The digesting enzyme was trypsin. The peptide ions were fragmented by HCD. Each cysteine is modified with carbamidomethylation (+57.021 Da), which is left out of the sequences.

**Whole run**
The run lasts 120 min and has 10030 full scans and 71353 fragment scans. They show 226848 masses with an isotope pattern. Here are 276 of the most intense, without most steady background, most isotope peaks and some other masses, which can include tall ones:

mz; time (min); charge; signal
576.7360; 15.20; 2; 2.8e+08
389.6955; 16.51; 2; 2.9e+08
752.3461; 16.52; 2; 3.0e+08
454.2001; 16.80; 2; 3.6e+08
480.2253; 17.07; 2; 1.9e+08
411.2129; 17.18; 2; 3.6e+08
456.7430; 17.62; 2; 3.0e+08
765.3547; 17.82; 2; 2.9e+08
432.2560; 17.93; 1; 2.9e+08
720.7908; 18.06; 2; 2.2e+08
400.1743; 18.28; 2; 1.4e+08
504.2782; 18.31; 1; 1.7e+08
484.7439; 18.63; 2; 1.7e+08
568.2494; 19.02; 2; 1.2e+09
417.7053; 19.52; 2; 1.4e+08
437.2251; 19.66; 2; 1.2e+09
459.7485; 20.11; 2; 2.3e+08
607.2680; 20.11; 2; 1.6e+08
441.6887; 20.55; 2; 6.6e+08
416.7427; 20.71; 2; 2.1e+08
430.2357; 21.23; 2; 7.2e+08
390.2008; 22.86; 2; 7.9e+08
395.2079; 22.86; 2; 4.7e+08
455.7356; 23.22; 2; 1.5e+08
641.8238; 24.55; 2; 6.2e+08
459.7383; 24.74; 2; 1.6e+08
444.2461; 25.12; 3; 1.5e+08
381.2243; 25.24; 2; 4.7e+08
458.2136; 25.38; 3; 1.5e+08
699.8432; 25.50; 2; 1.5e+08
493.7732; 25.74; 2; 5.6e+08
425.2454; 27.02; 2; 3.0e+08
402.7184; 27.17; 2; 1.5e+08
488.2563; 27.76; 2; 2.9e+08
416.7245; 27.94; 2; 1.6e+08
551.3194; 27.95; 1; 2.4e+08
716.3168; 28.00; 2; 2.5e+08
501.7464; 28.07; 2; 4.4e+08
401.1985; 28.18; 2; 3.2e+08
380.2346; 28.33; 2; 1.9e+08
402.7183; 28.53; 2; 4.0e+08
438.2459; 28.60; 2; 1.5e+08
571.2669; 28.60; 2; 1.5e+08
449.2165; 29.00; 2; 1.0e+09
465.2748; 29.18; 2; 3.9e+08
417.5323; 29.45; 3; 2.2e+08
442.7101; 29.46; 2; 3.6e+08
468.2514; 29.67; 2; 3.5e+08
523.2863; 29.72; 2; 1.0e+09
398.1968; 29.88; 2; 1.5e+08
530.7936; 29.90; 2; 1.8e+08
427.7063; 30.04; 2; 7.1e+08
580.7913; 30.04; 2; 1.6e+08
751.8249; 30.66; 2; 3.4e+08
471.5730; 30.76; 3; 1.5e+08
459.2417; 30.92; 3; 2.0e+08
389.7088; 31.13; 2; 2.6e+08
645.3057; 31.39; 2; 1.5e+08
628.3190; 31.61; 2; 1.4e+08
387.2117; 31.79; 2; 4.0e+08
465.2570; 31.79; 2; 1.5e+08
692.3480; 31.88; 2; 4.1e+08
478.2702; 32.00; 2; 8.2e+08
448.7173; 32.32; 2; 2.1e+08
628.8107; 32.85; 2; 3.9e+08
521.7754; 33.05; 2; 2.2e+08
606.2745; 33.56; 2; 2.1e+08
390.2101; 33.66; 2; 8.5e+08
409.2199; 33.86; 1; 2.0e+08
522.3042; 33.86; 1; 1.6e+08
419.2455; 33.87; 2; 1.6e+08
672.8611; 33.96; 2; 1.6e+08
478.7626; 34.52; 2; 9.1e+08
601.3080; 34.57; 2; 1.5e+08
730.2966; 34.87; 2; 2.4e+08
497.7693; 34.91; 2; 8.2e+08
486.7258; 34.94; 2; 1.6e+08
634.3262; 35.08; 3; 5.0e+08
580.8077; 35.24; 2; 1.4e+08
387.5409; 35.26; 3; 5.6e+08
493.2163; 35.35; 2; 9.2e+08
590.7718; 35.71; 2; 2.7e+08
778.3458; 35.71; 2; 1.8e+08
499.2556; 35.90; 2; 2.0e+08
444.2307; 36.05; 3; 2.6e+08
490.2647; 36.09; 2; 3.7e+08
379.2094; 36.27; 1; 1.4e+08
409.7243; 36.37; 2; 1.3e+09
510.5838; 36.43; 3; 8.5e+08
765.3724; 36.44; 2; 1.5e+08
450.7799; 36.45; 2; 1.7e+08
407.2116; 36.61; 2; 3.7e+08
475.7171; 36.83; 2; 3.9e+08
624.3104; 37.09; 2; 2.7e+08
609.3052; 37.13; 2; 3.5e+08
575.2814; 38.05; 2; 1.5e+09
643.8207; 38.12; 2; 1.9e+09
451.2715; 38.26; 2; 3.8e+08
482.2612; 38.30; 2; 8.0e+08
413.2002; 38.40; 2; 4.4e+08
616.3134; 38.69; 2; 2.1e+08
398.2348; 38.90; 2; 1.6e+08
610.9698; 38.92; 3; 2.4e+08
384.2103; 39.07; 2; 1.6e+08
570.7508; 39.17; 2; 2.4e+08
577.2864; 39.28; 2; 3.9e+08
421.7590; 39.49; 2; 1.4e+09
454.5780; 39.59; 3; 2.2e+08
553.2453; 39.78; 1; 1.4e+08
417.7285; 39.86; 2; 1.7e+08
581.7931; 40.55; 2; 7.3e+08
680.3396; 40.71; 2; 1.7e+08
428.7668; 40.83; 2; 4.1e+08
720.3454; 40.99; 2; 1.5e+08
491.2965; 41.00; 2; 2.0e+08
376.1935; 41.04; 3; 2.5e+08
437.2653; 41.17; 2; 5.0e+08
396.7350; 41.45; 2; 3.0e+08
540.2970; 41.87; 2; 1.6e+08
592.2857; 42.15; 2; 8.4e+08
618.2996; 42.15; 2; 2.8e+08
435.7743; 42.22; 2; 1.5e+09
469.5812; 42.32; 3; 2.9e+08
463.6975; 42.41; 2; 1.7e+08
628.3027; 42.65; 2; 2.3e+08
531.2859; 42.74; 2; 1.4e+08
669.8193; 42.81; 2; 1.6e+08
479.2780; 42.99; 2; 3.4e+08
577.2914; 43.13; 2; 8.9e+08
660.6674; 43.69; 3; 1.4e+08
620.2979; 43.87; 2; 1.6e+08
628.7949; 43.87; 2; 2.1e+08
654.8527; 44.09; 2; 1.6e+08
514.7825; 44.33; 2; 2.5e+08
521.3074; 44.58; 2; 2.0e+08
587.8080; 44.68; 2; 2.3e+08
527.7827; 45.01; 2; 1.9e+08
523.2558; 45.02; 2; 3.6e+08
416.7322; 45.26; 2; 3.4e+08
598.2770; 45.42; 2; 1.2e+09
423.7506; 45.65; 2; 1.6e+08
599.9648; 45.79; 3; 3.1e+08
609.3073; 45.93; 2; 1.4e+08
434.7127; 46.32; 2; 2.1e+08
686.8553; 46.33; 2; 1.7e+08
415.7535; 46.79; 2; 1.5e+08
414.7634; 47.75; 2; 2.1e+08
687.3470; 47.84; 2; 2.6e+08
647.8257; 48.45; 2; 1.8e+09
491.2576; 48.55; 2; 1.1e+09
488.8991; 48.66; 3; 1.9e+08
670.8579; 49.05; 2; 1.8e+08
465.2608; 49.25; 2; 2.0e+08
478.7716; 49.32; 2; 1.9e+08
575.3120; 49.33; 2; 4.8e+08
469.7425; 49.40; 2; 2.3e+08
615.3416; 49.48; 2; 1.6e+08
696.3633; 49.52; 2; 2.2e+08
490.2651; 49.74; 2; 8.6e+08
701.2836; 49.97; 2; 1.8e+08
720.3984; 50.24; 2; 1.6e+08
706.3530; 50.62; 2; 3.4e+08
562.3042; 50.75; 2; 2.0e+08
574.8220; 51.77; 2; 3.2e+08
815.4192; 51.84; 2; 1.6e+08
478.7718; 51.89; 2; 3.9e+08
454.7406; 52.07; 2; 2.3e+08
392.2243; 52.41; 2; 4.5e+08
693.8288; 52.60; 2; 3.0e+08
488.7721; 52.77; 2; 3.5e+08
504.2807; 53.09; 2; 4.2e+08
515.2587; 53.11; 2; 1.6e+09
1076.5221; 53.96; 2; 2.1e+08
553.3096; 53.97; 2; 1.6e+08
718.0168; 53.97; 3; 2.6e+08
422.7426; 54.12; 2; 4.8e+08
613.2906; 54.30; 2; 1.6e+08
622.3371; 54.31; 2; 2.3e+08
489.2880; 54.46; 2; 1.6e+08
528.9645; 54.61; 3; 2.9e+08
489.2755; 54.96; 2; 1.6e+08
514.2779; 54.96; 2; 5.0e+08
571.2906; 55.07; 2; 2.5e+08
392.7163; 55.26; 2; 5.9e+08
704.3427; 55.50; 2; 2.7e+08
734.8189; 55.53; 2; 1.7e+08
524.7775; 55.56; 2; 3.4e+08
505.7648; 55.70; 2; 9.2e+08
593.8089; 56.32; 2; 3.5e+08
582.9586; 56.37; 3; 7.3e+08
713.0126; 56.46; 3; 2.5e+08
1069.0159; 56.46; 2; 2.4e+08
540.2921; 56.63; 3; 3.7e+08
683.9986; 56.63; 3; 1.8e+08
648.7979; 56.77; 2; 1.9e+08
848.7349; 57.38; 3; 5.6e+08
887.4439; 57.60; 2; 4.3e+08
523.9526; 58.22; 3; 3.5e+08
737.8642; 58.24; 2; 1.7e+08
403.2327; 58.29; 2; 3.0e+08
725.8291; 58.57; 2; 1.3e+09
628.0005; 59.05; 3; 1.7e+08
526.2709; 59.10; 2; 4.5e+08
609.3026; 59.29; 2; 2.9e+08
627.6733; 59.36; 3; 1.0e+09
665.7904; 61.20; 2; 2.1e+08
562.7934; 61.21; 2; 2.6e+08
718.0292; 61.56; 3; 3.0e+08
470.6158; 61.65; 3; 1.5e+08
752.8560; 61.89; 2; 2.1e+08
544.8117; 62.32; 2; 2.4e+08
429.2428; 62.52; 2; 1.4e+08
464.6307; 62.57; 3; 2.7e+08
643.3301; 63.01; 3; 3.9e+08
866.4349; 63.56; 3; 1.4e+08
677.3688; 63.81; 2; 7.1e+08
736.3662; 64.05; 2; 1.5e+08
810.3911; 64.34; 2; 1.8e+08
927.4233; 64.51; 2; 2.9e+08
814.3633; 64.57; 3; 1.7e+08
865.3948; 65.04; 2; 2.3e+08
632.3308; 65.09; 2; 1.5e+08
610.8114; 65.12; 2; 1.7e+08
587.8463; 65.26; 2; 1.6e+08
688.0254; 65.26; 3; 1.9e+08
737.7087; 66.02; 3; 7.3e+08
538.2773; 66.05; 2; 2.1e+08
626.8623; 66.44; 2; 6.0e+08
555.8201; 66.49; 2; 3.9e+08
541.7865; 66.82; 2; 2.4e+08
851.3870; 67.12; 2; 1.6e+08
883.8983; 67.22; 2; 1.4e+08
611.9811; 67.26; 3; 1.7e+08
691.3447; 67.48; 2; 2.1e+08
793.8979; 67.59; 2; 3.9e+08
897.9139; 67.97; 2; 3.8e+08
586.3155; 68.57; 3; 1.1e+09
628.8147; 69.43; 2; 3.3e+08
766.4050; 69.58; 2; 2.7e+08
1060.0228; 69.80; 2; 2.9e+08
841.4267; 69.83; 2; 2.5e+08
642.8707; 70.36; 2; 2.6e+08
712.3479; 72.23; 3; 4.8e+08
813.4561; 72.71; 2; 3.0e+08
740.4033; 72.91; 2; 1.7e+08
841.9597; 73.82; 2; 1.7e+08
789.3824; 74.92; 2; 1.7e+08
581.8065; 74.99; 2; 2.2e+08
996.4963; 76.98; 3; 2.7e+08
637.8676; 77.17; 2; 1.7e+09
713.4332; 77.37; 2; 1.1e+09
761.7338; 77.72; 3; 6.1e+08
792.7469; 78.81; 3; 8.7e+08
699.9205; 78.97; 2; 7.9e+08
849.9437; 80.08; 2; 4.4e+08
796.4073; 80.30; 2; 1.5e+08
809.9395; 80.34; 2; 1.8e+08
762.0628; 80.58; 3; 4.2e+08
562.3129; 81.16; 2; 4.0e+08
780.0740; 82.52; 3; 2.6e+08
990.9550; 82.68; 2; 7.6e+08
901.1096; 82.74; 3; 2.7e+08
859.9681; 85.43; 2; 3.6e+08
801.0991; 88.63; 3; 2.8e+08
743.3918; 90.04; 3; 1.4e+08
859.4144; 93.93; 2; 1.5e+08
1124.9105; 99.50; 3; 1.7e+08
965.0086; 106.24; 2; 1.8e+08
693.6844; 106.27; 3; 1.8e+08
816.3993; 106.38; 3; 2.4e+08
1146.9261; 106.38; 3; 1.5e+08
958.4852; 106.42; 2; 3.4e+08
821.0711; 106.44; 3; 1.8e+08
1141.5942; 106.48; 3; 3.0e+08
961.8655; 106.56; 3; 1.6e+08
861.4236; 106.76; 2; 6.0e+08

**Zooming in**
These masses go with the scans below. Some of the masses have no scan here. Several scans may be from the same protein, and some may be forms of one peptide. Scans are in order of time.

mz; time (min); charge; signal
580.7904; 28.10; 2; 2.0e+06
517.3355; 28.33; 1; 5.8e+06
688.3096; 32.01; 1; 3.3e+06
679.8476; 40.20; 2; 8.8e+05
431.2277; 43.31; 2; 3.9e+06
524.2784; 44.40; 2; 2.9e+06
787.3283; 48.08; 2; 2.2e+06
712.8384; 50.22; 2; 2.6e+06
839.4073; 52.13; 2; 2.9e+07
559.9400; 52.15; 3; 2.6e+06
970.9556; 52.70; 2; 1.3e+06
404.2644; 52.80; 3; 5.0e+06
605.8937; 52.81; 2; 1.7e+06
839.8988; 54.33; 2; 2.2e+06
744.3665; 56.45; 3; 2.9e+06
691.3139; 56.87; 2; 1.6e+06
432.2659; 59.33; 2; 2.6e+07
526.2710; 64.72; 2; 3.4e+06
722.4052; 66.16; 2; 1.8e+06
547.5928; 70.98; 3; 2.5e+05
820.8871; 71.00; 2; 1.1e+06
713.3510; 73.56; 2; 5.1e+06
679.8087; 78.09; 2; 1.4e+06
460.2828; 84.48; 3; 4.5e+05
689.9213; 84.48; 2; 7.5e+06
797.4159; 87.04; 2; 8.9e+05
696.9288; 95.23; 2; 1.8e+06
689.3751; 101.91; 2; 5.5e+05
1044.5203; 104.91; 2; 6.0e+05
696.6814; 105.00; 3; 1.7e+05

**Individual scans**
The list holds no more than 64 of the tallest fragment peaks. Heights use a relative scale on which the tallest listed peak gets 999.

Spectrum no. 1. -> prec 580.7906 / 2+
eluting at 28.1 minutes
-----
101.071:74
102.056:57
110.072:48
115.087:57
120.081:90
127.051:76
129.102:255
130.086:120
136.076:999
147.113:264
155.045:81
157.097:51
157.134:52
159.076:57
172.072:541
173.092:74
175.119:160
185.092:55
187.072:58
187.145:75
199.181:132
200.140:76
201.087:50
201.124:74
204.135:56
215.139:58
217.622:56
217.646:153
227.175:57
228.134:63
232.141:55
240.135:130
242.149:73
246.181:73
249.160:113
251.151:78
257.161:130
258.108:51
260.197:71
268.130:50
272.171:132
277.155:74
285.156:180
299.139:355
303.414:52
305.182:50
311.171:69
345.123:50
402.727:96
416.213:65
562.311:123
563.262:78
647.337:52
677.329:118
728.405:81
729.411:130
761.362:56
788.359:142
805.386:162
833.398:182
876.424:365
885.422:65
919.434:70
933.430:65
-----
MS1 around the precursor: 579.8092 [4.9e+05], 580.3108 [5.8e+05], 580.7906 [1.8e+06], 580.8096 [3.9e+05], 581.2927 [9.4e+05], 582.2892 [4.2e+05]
Fragment annotation:
y1: 147.113
y2: 246.181
y6: 677.329
y7: 805.386
y8: 876.424
b2: 172.072
b3: 285.156
y1-H2O: 129.102
y1-NH3: 130.086
y7-NH3: 788.359
b2-NH3: 155.045
b3-NH3: 268.130
a3: 257.161
imm(Q): 101.071
Proposed peptide: GNIAQDGCVVK 99%

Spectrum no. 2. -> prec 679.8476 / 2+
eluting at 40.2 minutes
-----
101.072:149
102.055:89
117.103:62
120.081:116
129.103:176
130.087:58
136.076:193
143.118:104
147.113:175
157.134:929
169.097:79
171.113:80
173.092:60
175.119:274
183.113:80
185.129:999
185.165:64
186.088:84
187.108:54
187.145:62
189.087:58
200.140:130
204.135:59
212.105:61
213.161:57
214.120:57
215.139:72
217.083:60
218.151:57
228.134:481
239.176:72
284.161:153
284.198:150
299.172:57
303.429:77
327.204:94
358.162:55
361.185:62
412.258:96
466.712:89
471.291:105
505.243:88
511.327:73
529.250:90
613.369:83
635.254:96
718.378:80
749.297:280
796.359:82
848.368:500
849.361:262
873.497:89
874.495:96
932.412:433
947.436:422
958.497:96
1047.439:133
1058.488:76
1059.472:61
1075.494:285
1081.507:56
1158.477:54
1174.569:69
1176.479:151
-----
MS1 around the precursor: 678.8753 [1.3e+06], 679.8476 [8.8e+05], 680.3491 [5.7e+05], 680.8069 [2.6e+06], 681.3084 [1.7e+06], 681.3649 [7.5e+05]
Fragment annotation:
y1: 175.119
y3: 361.185
y5: 635.254
y6: 749.297
y7: 848.368
y8: 947.436
y9: 1075.494
y10: 1174.569
b2: 185.129
b3: 284.198
b4: 412.258
b5: 511.327
y9-NH3: 1058.488
y9-H2O++: 529.250
a2: 157.134
int LV-CO: 185.165
int VQ-CO: 200.140
int LV: 213.161
int VN: 214.120
int VQ: 228.134
int VQV: 327.204
imm(Q): 101.072
imm(E): 102.055
Proposed peptide: ALVQVVNCNGER 99%

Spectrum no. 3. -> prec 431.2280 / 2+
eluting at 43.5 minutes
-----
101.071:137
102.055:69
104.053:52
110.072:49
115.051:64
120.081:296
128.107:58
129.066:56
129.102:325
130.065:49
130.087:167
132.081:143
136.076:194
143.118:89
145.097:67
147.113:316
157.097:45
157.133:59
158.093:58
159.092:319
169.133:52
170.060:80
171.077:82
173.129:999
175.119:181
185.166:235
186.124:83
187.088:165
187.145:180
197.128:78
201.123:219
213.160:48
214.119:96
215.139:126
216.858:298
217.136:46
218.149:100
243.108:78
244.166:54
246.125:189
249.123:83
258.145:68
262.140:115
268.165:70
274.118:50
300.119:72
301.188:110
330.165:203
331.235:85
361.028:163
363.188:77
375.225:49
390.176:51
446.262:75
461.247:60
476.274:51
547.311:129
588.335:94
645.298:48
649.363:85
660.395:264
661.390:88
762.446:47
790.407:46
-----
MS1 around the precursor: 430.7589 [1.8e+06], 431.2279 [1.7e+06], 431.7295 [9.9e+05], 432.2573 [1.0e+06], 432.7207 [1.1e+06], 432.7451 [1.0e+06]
Fragment annotation:
y1: 147.113
y2: 262.140
y3: 375.225
y4: 476.274
y5: 547.311
y1-H2O: 129.102
y1-NH3: 130.087
imm(Q): 101.071
imm(W): 159.092
Proposed peptide: WQATLDK 70%; AGWALTDK 15%

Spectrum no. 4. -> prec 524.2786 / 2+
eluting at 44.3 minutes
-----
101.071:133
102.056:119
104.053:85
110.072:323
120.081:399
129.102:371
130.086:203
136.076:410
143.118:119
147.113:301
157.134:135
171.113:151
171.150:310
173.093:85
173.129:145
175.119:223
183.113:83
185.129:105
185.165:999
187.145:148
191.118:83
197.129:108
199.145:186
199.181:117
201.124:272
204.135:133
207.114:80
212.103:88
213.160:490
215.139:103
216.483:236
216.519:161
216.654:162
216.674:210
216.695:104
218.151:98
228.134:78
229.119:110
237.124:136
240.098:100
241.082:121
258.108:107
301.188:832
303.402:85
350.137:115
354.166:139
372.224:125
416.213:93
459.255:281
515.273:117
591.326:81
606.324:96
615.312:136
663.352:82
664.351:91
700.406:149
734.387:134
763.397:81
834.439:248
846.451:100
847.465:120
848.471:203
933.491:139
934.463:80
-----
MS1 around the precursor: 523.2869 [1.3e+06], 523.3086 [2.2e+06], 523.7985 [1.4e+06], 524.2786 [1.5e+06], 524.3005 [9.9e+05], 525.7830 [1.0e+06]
Fragment annotation:
y1: 147.113
y2: 218.151
y5: 459.255
y6: 606.324
b2: 258.108
y1-H2O: 129.102
y1-NH3: 130.086
y2-NH3: 201.124
b2-H2O: 240.098
b2-NH3: 241.082
b3-NH3: 354.166
a1: 101.071
precursor-H2O++: 515.273
imm(E): 102.056
imm(F): 120.081
Proposed peptide: QELAFPGSAK 99%

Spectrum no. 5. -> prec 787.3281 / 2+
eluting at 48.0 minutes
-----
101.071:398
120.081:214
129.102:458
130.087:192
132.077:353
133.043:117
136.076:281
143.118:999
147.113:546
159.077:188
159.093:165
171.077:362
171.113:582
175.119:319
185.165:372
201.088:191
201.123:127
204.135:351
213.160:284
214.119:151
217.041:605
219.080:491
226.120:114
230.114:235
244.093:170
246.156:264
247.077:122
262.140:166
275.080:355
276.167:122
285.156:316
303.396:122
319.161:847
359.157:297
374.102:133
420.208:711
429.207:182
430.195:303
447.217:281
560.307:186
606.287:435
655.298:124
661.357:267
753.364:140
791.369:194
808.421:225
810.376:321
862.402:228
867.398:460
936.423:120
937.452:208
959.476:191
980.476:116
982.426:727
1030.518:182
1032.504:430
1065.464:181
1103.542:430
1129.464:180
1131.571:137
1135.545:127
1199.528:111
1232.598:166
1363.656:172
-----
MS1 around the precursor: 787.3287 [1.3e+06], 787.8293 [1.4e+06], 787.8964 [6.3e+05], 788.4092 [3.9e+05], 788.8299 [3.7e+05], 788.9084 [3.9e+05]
Fragment annotation:
y1: 147.113
y2: 204.135
y5: 560.307
y6: 661.357
y7: 808.421
y10: 1199.528
b2: 247.077
y1-H2O: 129.102
y1-NH3: 130.087
y11-H2O++: 655.298
a2: 219.080
imm(Q): 101.071
imm(F): 120.081
Proposed peptide: DMQDM[Oxidation]EFTVQEGK 99%

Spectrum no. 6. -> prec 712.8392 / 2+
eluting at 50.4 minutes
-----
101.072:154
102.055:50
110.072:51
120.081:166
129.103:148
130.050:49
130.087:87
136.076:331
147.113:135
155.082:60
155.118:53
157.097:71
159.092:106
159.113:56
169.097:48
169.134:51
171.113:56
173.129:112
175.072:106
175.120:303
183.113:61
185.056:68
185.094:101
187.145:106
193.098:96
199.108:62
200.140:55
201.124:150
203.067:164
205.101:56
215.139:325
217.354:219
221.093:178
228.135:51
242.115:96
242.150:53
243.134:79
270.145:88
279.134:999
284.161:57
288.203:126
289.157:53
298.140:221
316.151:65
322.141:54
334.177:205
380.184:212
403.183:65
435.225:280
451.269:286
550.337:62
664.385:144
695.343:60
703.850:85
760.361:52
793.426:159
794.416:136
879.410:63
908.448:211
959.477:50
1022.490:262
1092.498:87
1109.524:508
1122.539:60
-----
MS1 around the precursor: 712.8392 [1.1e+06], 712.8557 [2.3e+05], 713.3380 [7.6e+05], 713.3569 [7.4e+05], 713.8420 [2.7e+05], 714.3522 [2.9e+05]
Fragment annotation:
y1: 175.120
y2: 288.203
y3: 451.269
y4: 550.337
y5: 664.385
y6: 793.426
y7: 908.448
y8: 1022.490
y9: 1109.524
b2: 203.067
b3: 316.151
b4: 403.183
y9-NH3: 1092.498
b2-H2O: 185.056
b3-H2O: 298.140
a2: 175.072
imm(E): 102.055
imm(Y): 136.076
Proposed peptide: DSLSNDENVYLR 99%

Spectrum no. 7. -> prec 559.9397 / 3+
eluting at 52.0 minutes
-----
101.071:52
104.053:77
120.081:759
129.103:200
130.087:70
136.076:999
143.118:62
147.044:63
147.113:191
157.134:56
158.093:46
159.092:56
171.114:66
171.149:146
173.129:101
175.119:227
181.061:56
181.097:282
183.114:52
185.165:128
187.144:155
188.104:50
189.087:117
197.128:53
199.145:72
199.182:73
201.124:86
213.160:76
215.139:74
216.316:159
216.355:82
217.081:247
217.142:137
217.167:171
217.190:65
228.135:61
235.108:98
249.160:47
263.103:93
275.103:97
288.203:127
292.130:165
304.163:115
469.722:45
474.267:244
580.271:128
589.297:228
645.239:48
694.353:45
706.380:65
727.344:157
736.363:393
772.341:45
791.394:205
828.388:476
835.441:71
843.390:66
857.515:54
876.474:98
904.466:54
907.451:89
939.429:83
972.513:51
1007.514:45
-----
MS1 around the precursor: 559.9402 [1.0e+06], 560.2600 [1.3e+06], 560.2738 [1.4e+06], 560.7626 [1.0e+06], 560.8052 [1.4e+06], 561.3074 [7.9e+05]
Fragment annotation:
y1: 175.119
y2: 288.203
y4: 474.267
y5: 589.297
y6: 736.363
y7: 835.441
b2: 199.145
b7: 772.341
y1-NH3: 158.093
a2: 171.149
imm(Q): 101.071
imm(F): 120.081
Proposed peptide: VVNCQGNAVFDGELR 99%

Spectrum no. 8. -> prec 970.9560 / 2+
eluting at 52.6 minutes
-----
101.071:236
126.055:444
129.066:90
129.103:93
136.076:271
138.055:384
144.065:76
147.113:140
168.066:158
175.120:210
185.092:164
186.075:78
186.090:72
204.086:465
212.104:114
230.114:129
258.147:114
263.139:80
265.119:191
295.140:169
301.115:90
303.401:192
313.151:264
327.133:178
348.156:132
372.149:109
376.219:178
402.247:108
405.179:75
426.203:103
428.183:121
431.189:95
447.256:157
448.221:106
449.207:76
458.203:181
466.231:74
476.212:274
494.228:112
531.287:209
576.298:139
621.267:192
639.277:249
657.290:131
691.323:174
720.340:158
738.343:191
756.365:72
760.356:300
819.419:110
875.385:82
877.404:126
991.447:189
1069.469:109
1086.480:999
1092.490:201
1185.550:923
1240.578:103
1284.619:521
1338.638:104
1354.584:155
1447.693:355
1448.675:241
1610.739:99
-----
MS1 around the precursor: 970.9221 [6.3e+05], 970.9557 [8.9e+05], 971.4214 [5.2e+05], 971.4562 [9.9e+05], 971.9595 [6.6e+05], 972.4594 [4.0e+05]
Fragment annotation:
y1: 175.120
y3: 402.247
y4: 531.287
y6: 760.356
y7: 875.385
y9: 1086.480
y10: 1185.550
y11: 1284.619
y12: 1447.693
y13: 1610.739
b2: 129.066
b3: 230.114
b5: 494.228
b6: 657.290
b7: 756.365
y9-NH3: 1069.469
b3-H2O: 212.104
b4-H2O: 313.151
b5-H2O: 476.212
b6-H2O: 639.277
b7-H2O: 738.343
a2: 101.071
a5: 466.231
int YV: 263.139
int TY: 265.119
int YY: 327.133
int YYV: 426.203
int TYY: 428.183
imm(Y): 136.076
Proposed peptide: AGTTYYVVNPDNDENLR 99%

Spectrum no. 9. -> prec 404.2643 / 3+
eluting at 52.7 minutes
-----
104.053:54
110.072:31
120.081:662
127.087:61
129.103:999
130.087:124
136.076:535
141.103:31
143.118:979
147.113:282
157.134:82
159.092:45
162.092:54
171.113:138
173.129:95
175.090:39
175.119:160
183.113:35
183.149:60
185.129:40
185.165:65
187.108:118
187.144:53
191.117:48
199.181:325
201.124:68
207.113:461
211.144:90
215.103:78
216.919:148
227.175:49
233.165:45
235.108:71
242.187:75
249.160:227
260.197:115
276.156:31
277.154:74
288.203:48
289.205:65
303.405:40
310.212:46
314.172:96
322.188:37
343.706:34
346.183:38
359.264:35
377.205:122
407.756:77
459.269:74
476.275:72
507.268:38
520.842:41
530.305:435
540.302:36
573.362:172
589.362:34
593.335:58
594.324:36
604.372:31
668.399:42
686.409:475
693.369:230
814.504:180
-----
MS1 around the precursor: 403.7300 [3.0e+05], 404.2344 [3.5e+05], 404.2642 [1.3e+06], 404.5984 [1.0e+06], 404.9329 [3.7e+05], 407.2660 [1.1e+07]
Fragment annotation:
y1: 147.113
y2: 276.156
y3: 377.205
y4: 476.275
y5: 589.362
y6: 686.409
y6++: 343.706
y7: 814.504
y7++: 407.756
y9++: 520.842
b2: 171.113
y1-H2O: 129.103
y1-NH3: 130.087
y6-H2O: 668.399
a2: 143.118
int PLV: 310.212
int PLVTE: 540.302
Proposed peptide: GIIIKPLVTEK 99%

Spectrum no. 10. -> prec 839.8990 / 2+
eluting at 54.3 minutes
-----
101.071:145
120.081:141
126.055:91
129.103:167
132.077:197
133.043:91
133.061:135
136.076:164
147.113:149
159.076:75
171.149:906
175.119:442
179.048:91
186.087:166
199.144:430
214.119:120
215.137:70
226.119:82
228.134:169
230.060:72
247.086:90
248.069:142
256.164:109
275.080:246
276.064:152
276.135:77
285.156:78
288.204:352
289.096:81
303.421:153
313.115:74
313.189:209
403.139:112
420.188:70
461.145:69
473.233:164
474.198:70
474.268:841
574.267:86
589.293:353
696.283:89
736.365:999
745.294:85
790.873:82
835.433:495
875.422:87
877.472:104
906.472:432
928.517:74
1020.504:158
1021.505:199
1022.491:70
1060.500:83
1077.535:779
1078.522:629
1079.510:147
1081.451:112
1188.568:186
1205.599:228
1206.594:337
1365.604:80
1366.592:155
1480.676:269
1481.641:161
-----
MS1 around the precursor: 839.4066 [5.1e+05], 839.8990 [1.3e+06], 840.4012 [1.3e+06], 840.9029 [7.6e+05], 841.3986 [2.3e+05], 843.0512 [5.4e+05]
Fragment annotation:
y1: 175.119
y2: 288.204
y4: 474.268
y5: 589.293
y6: 736.365
y7: 835.433
y8: 906.472
y9: 1020.504
y10: 1077.535
y11: 1205.599
b2: 199.144
b4: 474.198
y10-NH3: 1060.500
y11-NH3: 1188.568
a2: 171.149
int QG: 186.087
int N[Deamidated]C-CO: 248.069
int N[Deamidated]C: 276.064
int NAV: 285.156
int CQ: 289.096
int N[Deamidated]CQG: 461.145
imm(Q): 101.071
imm(F): 120.081
imm(C(cam)): 133.043
y9 isotope: 1021.505
y11 isotope: 1206.594
Proposed peptide: VVN[Deamidated]CQGNAVFDGELR 45%; VVNCQGN[Deamidated]AVFDGELR 35%; VVNCQ[Deamidated]GNAVFDGELR 15%

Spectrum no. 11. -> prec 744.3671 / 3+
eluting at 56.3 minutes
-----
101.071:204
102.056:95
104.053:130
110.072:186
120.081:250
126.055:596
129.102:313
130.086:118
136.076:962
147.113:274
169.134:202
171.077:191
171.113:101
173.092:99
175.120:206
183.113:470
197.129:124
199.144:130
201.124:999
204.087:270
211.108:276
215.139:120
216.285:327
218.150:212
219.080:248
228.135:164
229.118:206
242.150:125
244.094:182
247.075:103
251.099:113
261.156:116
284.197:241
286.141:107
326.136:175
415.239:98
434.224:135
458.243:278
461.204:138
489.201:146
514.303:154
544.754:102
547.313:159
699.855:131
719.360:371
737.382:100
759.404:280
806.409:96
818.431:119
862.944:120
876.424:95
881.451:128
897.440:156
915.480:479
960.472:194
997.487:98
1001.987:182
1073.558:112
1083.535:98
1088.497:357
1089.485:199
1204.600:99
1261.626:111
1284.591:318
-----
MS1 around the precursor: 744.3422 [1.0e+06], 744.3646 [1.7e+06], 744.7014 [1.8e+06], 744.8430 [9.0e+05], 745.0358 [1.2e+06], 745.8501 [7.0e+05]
Fragment annotation:
y1: 147.113
y2: 218.150
y4: 434.224
y5: 547.313
y7: 719.360
y8: 818.431
y9: 915.480
y9++: 458.243
y12: 1204.600
y13: 1261.626
y14++: 699.855
y16++: 806.409
y17++: 862.944
y19++: 1001.987
b2: 229.118
y1-H2O: 129.102
y1-NH3: 130.086
b2-H2O: 211.108
b3-H2O: 326.136
b4-H2O: 489.201
a1: 102.056
a2: 201.124
int PV-CO: 169.134
int PV: 197.129
int IN: 228.135
int STP: 286.141
imm(H): 110.072
imm(Y): 136.076
Proposed peptide: EVDYINVHGTSTPVGDISEAK 99%

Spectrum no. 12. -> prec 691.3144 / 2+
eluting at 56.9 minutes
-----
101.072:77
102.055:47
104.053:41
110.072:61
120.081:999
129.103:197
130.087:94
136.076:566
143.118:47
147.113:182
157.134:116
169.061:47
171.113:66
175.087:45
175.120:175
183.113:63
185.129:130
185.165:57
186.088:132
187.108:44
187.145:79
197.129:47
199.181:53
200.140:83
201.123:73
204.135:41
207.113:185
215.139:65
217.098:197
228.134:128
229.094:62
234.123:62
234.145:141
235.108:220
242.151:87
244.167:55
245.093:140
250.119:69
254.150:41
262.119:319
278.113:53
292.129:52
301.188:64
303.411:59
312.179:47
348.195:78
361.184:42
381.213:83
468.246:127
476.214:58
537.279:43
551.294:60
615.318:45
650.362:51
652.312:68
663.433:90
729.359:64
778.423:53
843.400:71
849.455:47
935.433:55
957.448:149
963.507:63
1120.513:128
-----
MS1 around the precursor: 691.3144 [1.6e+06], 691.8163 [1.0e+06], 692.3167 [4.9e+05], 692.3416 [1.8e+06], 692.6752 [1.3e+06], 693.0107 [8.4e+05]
Fragment annotation:
y1: 147.113
y2: 234.145
y3: 381.213
y4: 468.246
y5: 615.318
y6: 729.359
y7: 843.400
y8: 957.448
y9: 1120.513
b2: 262.119
y1-H2O: 129.103
y1-NH3: 130.087
b2-NH3: 245.093
a2: 234.123
int FS-CO: 207.113
int FS-H2O: 217.098
int NN: 229.094
int FS: 235.108
int NY-CO: 250.119
int NY: 278.113
imm(F): 120.081
imm(Y): 136.076
Proposed peptide: FNYNNNFSFSK 99%

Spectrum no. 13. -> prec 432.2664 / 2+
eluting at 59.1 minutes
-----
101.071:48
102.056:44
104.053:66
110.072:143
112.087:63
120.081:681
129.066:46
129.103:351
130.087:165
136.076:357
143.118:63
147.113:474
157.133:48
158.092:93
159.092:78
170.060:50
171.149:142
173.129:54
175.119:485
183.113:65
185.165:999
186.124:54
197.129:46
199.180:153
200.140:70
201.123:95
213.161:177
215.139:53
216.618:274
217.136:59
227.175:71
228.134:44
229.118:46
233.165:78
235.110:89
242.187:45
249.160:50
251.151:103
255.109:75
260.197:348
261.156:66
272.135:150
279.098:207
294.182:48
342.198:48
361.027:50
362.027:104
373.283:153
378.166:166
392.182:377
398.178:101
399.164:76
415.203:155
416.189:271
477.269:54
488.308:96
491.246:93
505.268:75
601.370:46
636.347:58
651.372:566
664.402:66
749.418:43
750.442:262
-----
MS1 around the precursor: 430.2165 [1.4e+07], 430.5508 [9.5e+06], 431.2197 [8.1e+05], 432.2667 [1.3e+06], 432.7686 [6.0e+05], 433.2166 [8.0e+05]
Fragment annotation:
y1: 147.113
y2: 260.197
y3: 373.283
y4: 488.308
y5: 651.372
y6: 750.442
b2: 213.161
b4: 491.246
y1-H2O: 129.103
y1-NH3: 130.087
y2-H2O: 242.187
a2: 185.165
int VYD: 378.166
int YDL: 392.182
int YDLI: 505.268
imm(Y): 136.076
Proposed peptide: LVYDLIK 45%; LVYDLLK 45%

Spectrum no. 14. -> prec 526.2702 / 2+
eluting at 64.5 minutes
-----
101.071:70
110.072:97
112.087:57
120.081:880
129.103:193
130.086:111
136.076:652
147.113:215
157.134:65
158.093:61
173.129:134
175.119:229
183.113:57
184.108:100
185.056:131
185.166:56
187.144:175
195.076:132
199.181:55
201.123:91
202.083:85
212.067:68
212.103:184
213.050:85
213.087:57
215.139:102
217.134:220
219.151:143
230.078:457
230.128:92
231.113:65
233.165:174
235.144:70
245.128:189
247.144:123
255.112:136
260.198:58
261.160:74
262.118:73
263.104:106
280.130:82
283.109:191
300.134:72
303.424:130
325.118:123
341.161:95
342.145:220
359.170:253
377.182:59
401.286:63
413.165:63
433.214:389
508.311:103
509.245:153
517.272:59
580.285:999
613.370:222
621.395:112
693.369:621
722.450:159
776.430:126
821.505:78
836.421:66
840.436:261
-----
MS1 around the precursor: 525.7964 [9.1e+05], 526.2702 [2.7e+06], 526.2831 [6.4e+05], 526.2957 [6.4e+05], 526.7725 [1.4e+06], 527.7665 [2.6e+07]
Fragment annotation:
y1: 175.119
y4: 433.214
y5: 580.285
y6: 693.369
y7: 840.436
b2: 212.103
b3: 359.170
y1-NH3: 158.093
b2-NH3: 195.076
b3-H2O: 341.161
b3-NH3: 342.145
a2: 184.108
int SN: 202.083
int PF-CO: 217.134
int FL-CO: 233.165
int PF: 245.128
int FL: 261.160
imm(R-NH3): 112.087
imm(F): 120.081
Proposed peptide: NPFLFGSNR 99%

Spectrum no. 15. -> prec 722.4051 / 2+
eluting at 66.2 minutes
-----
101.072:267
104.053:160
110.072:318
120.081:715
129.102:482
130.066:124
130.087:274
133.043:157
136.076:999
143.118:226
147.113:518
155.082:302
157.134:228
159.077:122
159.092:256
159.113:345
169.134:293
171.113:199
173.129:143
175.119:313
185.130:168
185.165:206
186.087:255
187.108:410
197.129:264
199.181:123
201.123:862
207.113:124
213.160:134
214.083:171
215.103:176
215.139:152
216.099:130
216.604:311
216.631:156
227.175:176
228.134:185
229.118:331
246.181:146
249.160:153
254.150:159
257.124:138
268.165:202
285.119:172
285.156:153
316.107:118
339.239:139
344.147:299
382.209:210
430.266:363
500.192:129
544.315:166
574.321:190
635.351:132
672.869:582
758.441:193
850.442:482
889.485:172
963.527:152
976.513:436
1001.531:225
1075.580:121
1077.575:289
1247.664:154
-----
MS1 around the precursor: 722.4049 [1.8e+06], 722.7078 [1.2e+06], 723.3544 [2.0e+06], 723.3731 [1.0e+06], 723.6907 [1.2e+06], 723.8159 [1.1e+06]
Fragment annotation:
y1: 147.113
y2: 246.181
y5: 635.351
y6++: 382.209
y7: 850.442
y8: 963.527
y9: 1077.575
y12++: 672.869
b2: 197.129
b3: 254.150
y1-H2O: 129.102
y1-NH3: 130.087
a2: 169.134
int PGL: 268.165
int GLN: 285.156
imm(Q): 101.072
imm(F): 120.081
Proposed peptide: VPGLNISQFNQVK 99%

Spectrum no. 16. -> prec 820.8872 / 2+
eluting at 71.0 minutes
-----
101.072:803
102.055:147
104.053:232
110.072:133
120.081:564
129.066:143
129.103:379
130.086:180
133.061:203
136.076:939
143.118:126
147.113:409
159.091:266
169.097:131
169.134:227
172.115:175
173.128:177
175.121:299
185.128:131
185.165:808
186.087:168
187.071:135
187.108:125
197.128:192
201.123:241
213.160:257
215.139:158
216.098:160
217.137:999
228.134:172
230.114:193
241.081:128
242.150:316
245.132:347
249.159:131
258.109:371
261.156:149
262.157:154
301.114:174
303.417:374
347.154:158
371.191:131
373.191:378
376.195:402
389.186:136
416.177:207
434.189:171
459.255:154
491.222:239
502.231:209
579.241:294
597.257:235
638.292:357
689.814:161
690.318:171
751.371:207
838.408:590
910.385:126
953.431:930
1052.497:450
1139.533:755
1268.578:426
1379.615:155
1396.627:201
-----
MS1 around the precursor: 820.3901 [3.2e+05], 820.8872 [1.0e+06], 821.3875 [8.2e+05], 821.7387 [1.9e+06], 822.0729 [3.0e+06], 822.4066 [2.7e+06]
Fragment annotation:
y1: 175.121
y3: 376.195
y4: 491.222
y5: 638.292
y6: 751.371
y7: 838.408
y8: 953.431
y9: 1052.497
y10: 1139.533
y11: 1268.578
y12: 1396.627
b2: 245.132
b3: 373.191
b4: 502.231
b12: 1379.615
y12-H2O++: 689.814
y12-NH3++: 690.318
a2: 217.137
int SV-H2O: 169.097
int SL-CO: 173.128
int SV: 187.108
int SL: 201.123
int QE-CO: 230.114
int LQ: 242.150
int QE: 258.109
int LQE: 371.191
imm(Q): 101.072
imm(E): 102.055
imm(M): 104.053
imm(F): 120.081
Proposed peptide: MLQESVDSLFDNSR 99%

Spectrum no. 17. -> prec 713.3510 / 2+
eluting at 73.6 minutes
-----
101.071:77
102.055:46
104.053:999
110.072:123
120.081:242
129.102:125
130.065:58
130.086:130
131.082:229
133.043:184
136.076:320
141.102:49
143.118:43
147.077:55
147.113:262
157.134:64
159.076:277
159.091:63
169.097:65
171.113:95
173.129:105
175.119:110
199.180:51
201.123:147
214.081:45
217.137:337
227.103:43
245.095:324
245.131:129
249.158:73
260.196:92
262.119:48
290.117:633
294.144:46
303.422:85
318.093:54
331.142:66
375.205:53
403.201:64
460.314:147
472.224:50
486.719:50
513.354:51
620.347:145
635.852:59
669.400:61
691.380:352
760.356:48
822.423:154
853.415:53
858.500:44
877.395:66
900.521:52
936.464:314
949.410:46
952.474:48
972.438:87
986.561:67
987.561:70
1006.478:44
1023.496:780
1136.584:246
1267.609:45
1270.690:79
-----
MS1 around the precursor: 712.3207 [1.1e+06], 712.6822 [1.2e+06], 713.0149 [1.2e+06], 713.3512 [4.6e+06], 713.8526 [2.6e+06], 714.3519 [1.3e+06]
Fragment annotation:
y1: 147.113
y2: 260.196
y4: 460.314
y5: 620.347
y6: 691.380
y7: 822.423
y8: 936.464
y9: 1023.496
y10: 1136.584
b2: 159.076
b3: 290.117
b4: 403.201
y1-H2O: 129.102
y1-NH3: 130.086
y9-NH3: 1006.478
b5-H2O: 472.224
a2: 131.082
a3: 262.119
a4: 375.205
int LS-CO: 173.129
int LS: 201.123
int ML-CO: 217.137
int ML: 245.131
imm(M): 104.053
imm(C(cam)): 133.043
Proposed peptide: SAMLSNMACSLIK 99%

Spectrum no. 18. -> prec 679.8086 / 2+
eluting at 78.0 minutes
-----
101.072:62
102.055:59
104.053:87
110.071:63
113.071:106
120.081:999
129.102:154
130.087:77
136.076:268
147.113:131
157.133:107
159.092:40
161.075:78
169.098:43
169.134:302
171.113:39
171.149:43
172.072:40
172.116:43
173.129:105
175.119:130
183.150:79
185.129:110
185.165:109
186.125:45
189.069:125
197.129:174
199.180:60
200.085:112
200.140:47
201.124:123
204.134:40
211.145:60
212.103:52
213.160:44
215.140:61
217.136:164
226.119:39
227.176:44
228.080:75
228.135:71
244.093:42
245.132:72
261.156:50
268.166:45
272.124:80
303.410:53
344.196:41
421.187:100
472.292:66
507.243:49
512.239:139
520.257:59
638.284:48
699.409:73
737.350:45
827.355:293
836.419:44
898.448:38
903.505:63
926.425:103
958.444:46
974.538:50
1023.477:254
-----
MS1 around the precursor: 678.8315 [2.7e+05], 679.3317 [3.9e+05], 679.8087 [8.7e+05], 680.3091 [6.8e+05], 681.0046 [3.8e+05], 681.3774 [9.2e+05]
Fragment annotation:
y1: 147.113
y2: 204.134
y3: 261.156
y4: 421.187
y5: 520.257
y7: 827.355
y8: 926.425
y9: 1023.477
y9++: 512.239
b2: 189.069
y1-H2O: 129.102
y1-NH3: 130.087
y2-H2O: 186.125
a2: 161.075
int FPV: 344.196
imm(M): 104.053
imm(F): 120.081
Proposed peptide: GMFPVFCVCGGK 99%

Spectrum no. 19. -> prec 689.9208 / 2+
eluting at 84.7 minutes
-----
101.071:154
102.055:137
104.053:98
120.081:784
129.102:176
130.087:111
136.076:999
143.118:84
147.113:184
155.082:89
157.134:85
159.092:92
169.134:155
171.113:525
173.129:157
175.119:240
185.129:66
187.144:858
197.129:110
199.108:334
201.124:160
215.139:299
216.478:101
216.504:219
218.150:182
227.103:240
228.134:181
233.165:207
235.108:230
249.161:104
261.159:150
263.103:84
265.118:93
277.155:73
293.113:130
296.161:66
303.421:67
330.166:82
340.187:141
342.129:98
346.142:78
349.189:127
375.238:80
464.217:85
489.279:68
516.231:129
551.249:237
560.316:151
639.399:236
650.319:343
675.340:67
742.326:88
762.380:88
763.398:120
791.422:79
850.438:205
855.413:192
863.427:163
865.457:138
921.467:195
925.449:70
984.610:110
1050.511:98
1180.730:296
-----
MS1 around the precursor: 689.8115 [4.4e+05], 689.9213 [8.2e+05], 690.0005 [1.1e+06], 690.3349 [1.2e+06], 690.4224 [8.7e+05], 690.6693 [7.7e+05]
Fragment annotation:
y1: 147.113
y2: 218.150
y9: 984.610
y11: 1180.730
y12++: 639.399
b2: 199.108
b3: 296.161
y1-H2O: 129.102
y1-NH3: 130.087
y2-NH3: 201.124
a2: 171.113
imm(Q): 101.071
imm(E): 102.055
Proposed peptide: TPPVAIQLLEVAK 99%

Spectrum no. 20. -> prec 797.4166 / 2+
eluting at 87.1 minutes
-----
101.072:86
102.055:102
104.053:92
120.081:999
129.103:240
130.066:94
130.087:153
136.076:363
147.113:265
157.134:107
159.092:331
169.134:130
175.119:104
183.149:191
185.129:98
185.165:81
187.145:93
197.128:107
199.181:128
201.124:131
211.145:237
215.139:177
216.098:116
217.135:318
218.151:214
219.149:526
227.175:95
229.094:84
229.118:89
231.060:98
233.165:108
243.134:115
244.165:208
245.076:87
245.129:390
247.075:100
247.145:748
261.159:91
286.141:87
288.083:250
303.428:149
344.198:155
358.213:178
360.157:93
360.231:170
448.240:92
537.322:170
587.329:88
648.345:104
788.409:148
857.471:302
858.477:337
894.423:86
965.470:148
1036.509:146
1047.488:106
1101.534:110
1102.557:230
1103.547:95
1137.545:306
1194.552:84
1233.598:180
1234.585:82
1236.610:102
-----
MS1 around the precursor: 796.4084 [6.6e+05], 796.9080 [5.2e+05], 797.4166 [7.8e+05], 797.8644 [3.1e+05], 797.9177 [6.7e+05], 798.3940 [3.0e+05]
Fragment annotation:
y1: 147.113
y2: 218.151
y4: 448.240
y8: 894.423
y9: 965.470
y10: 1036.509
y11: 1137.545
y12: 1236.610
b2: 211.145
b3: 358.213
y1-H2O: 129.103
y1-NH3: 130.087
y2-NH3: 201.124
a2: 183.149
precursor-H2O++: 788.409
int PFV: 344.198
imm(E): 102.055
imm(M): 104.053
imm(F): 120.081
Proposed peptide: IPFVTAAMDTVTEAK 99%

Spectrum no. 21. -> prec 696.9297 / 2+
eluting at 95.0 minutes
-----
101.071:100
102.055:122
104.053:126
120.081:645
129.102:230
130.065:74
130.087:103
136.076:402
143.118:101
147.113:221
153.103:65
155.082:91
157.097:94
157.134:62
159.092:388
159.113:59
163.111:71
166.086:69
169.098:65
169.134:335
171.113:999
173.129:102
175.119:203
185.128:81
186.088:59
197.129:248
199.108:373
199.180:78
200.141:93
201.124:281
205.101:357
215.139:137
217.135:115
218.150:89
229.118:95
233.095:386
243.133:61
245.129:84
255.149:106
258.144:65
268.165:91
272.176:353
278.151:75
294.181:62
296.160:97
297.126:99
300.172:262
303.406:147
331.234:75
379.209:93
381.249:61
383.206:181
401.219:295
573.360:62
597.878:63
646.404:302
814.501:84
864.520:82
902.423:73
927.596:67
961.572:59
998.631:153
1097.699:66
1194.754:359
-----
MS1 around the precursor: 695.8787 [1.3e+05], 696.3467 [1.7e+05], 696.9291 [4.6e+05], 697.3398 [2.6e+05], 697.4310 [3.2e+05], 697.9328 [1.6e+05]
Relative to scan 19, this peptide measures about 14.02 Da heavier. The peaks in common include that scan's b2, b3, y1 and y2. Shifted by that mass, divided by the ion's charge: scan 19's y9 to 998.631, y11 to 1194.754, y12++ to 646.404.
Fragment annotation:
y1: 147.113
y2: 218.150
y5: 573.360
y7: 814.501
y8: 927.596
y9: 998.631
y10: 1097.699
y11: 1194.754
y11++: 597.878
y12++: 646.404
b2: 199.108
b3: 296.160
y1-H2O: 129.102
y1-NH3: 130.087
y2-H2O: 200.141
y2-NH3: 201.124
b3-H2O: 278.151
a2: 171.113
a3: 268.165
int PPV: 294.181
int PVAI: 381.249
imm(Q): 101.071
Proposed peptide: TPPVAIQLLE[Methyl]VAK 60%; none of these 40%

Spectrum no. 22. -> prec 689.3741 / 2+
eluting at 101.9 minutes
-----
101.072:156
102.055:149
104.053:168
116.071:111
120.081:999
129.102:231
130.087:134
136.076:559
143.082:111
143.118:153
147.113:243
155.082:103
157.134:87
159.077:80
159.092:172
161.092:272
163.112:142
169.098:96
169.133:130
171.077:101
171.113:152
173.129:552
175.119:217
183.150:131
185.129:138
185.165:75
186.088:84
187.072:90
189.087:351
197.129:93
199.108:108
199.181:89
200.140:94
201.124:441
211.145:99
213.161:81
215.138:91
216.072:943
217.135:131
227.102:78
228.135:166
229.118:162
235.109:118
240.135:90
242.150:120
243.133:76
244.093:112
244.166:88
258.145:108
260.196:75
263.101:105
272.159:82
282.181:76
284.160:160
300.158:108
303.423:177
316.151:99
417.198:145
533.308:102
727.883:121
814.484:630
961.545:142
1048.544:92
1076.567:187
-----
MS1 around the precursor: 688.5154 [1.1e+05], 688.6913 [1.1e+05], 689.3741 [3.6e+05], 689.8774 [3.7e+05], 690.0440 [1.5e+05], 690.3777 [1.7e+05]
Fragment annotation:
y1: 147.113
y2: 260.196
y4: 533.308
y7: 814.484
y8: 961.545
y9: 1076.567
b2: 189.087
b4: 417.198
y1-H2O: 129.102
y1-NH3: 130.087
b2-H2O: 171.077
b3-H2O: 284.160
a2: 161.092
int ALS: 272.159
int PAL: 282.181
int SLD: 316.151
imm(F): 120.081
imm(W): 159.092
Proposed peptide: TSLDFPALSWLK 99%

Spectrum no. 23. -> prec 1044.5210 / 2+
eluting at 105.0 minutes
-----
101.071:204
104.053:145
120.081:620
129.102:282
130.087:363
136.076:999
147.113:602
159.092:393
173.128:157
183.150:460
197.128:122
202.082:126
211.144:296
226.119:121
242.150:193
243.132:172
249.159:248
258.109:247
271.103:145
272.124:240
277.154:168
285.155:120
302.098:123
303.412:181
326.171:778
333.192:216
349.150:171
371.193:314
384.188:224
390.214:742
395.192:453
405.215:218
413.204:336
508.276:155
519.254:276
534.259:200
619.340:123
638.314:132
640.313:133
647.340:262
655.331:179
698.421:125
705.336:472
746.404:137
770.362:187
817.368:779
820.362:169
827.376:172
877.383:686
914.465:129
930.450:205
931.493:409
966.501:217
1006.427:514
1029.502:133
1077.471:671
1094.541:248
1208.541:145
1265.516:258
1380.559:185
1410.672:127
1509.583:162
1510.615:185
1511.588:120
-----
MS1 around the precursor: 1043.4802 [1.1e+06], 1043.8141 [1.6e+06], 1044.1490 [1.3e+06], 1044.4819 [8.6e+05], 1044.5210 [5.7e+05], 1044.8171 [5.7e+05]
Fragment annotation:
y1: 147.113
y6: 640.313
y10: 966.501
b2: 202.082
y1-H2O: 129.102
y1-NH3: 130.087
y2-NH3: 277.154
y3-H2O: 333.192
b3-H2O: 271.103
b4-H2O: 384.188
imm(M): 104.053
imm(F): 120.081
imm(Y): 136.076
Proposed peptide: NSSLIYSDEIGGLVASMGFK 90%

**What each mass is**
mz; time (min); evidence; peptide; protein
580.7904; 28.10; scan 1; GNIAQDGCVVK; -
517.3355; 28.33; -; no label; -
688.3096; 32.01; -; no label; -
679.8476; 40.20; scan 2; ALVQVVNCNGER; -
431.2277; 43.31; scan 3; WQATLDK (uncertain); -
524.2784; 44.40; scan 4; QELAFPGSAK; -
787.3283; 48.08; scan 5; DMQDM[Oxidation]EFTVQEGK; -
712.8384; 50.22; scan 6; DSLSNDENVYLR; -
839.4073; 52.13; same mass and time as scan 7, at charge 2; VVNCQGNAVFDGELR; -
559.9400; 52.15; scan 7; VVNCQGNAVFDGELR; -
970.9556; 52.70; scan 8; AGTTYYVVNPDNDENLR; -
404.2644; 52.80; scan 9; GIIIKPLVTEK; -
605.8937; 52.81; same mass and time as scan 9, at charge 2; GIIIKPLVTEK; -
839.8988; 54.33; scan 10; VVN[Deamidated]CQGNAVFDGELR (site uncertain); -
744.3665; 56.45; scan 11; EVDYINVHGTSTPVGDISEAK; -
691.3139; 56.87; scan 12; FNYNNNFSFSK; -
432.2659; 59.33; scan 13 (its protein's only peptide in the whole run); LVYDLIK (I or L uncertain); MPHOSPH8 (rests on one peptide)
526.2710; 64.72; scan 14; NPFLFGSNR; -
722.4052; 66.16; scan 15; VPGLNISQFNQVK; -
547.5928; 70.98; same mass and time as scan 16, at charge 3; MLQESVDSLFDNSR; -
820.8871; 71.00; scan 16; MLQESVDSLFDNSR; -
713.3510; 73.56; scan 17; SAMLSNMACSLIK; -
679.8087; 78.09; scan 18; GMFPVFCVCGGK; -
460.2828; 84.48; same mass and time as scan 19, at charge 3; TPPVAIQLLEVAK; -
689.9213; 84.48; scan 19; TPPVAIQLLEVAK; -
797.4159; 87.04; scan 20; IPFVTAAMDTVTEAK; -
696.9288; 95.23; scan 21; TPPVAIQLLE[Methyl]VAK (uncertain); -
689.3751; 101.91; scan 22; TSLDFPALSWLK; -
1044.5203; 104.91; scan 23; NSSLIYSDEIGGLVASMGFK; -
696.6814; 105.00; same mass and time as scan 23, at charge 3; NSSLIYSDEIGGLVASMGFK; -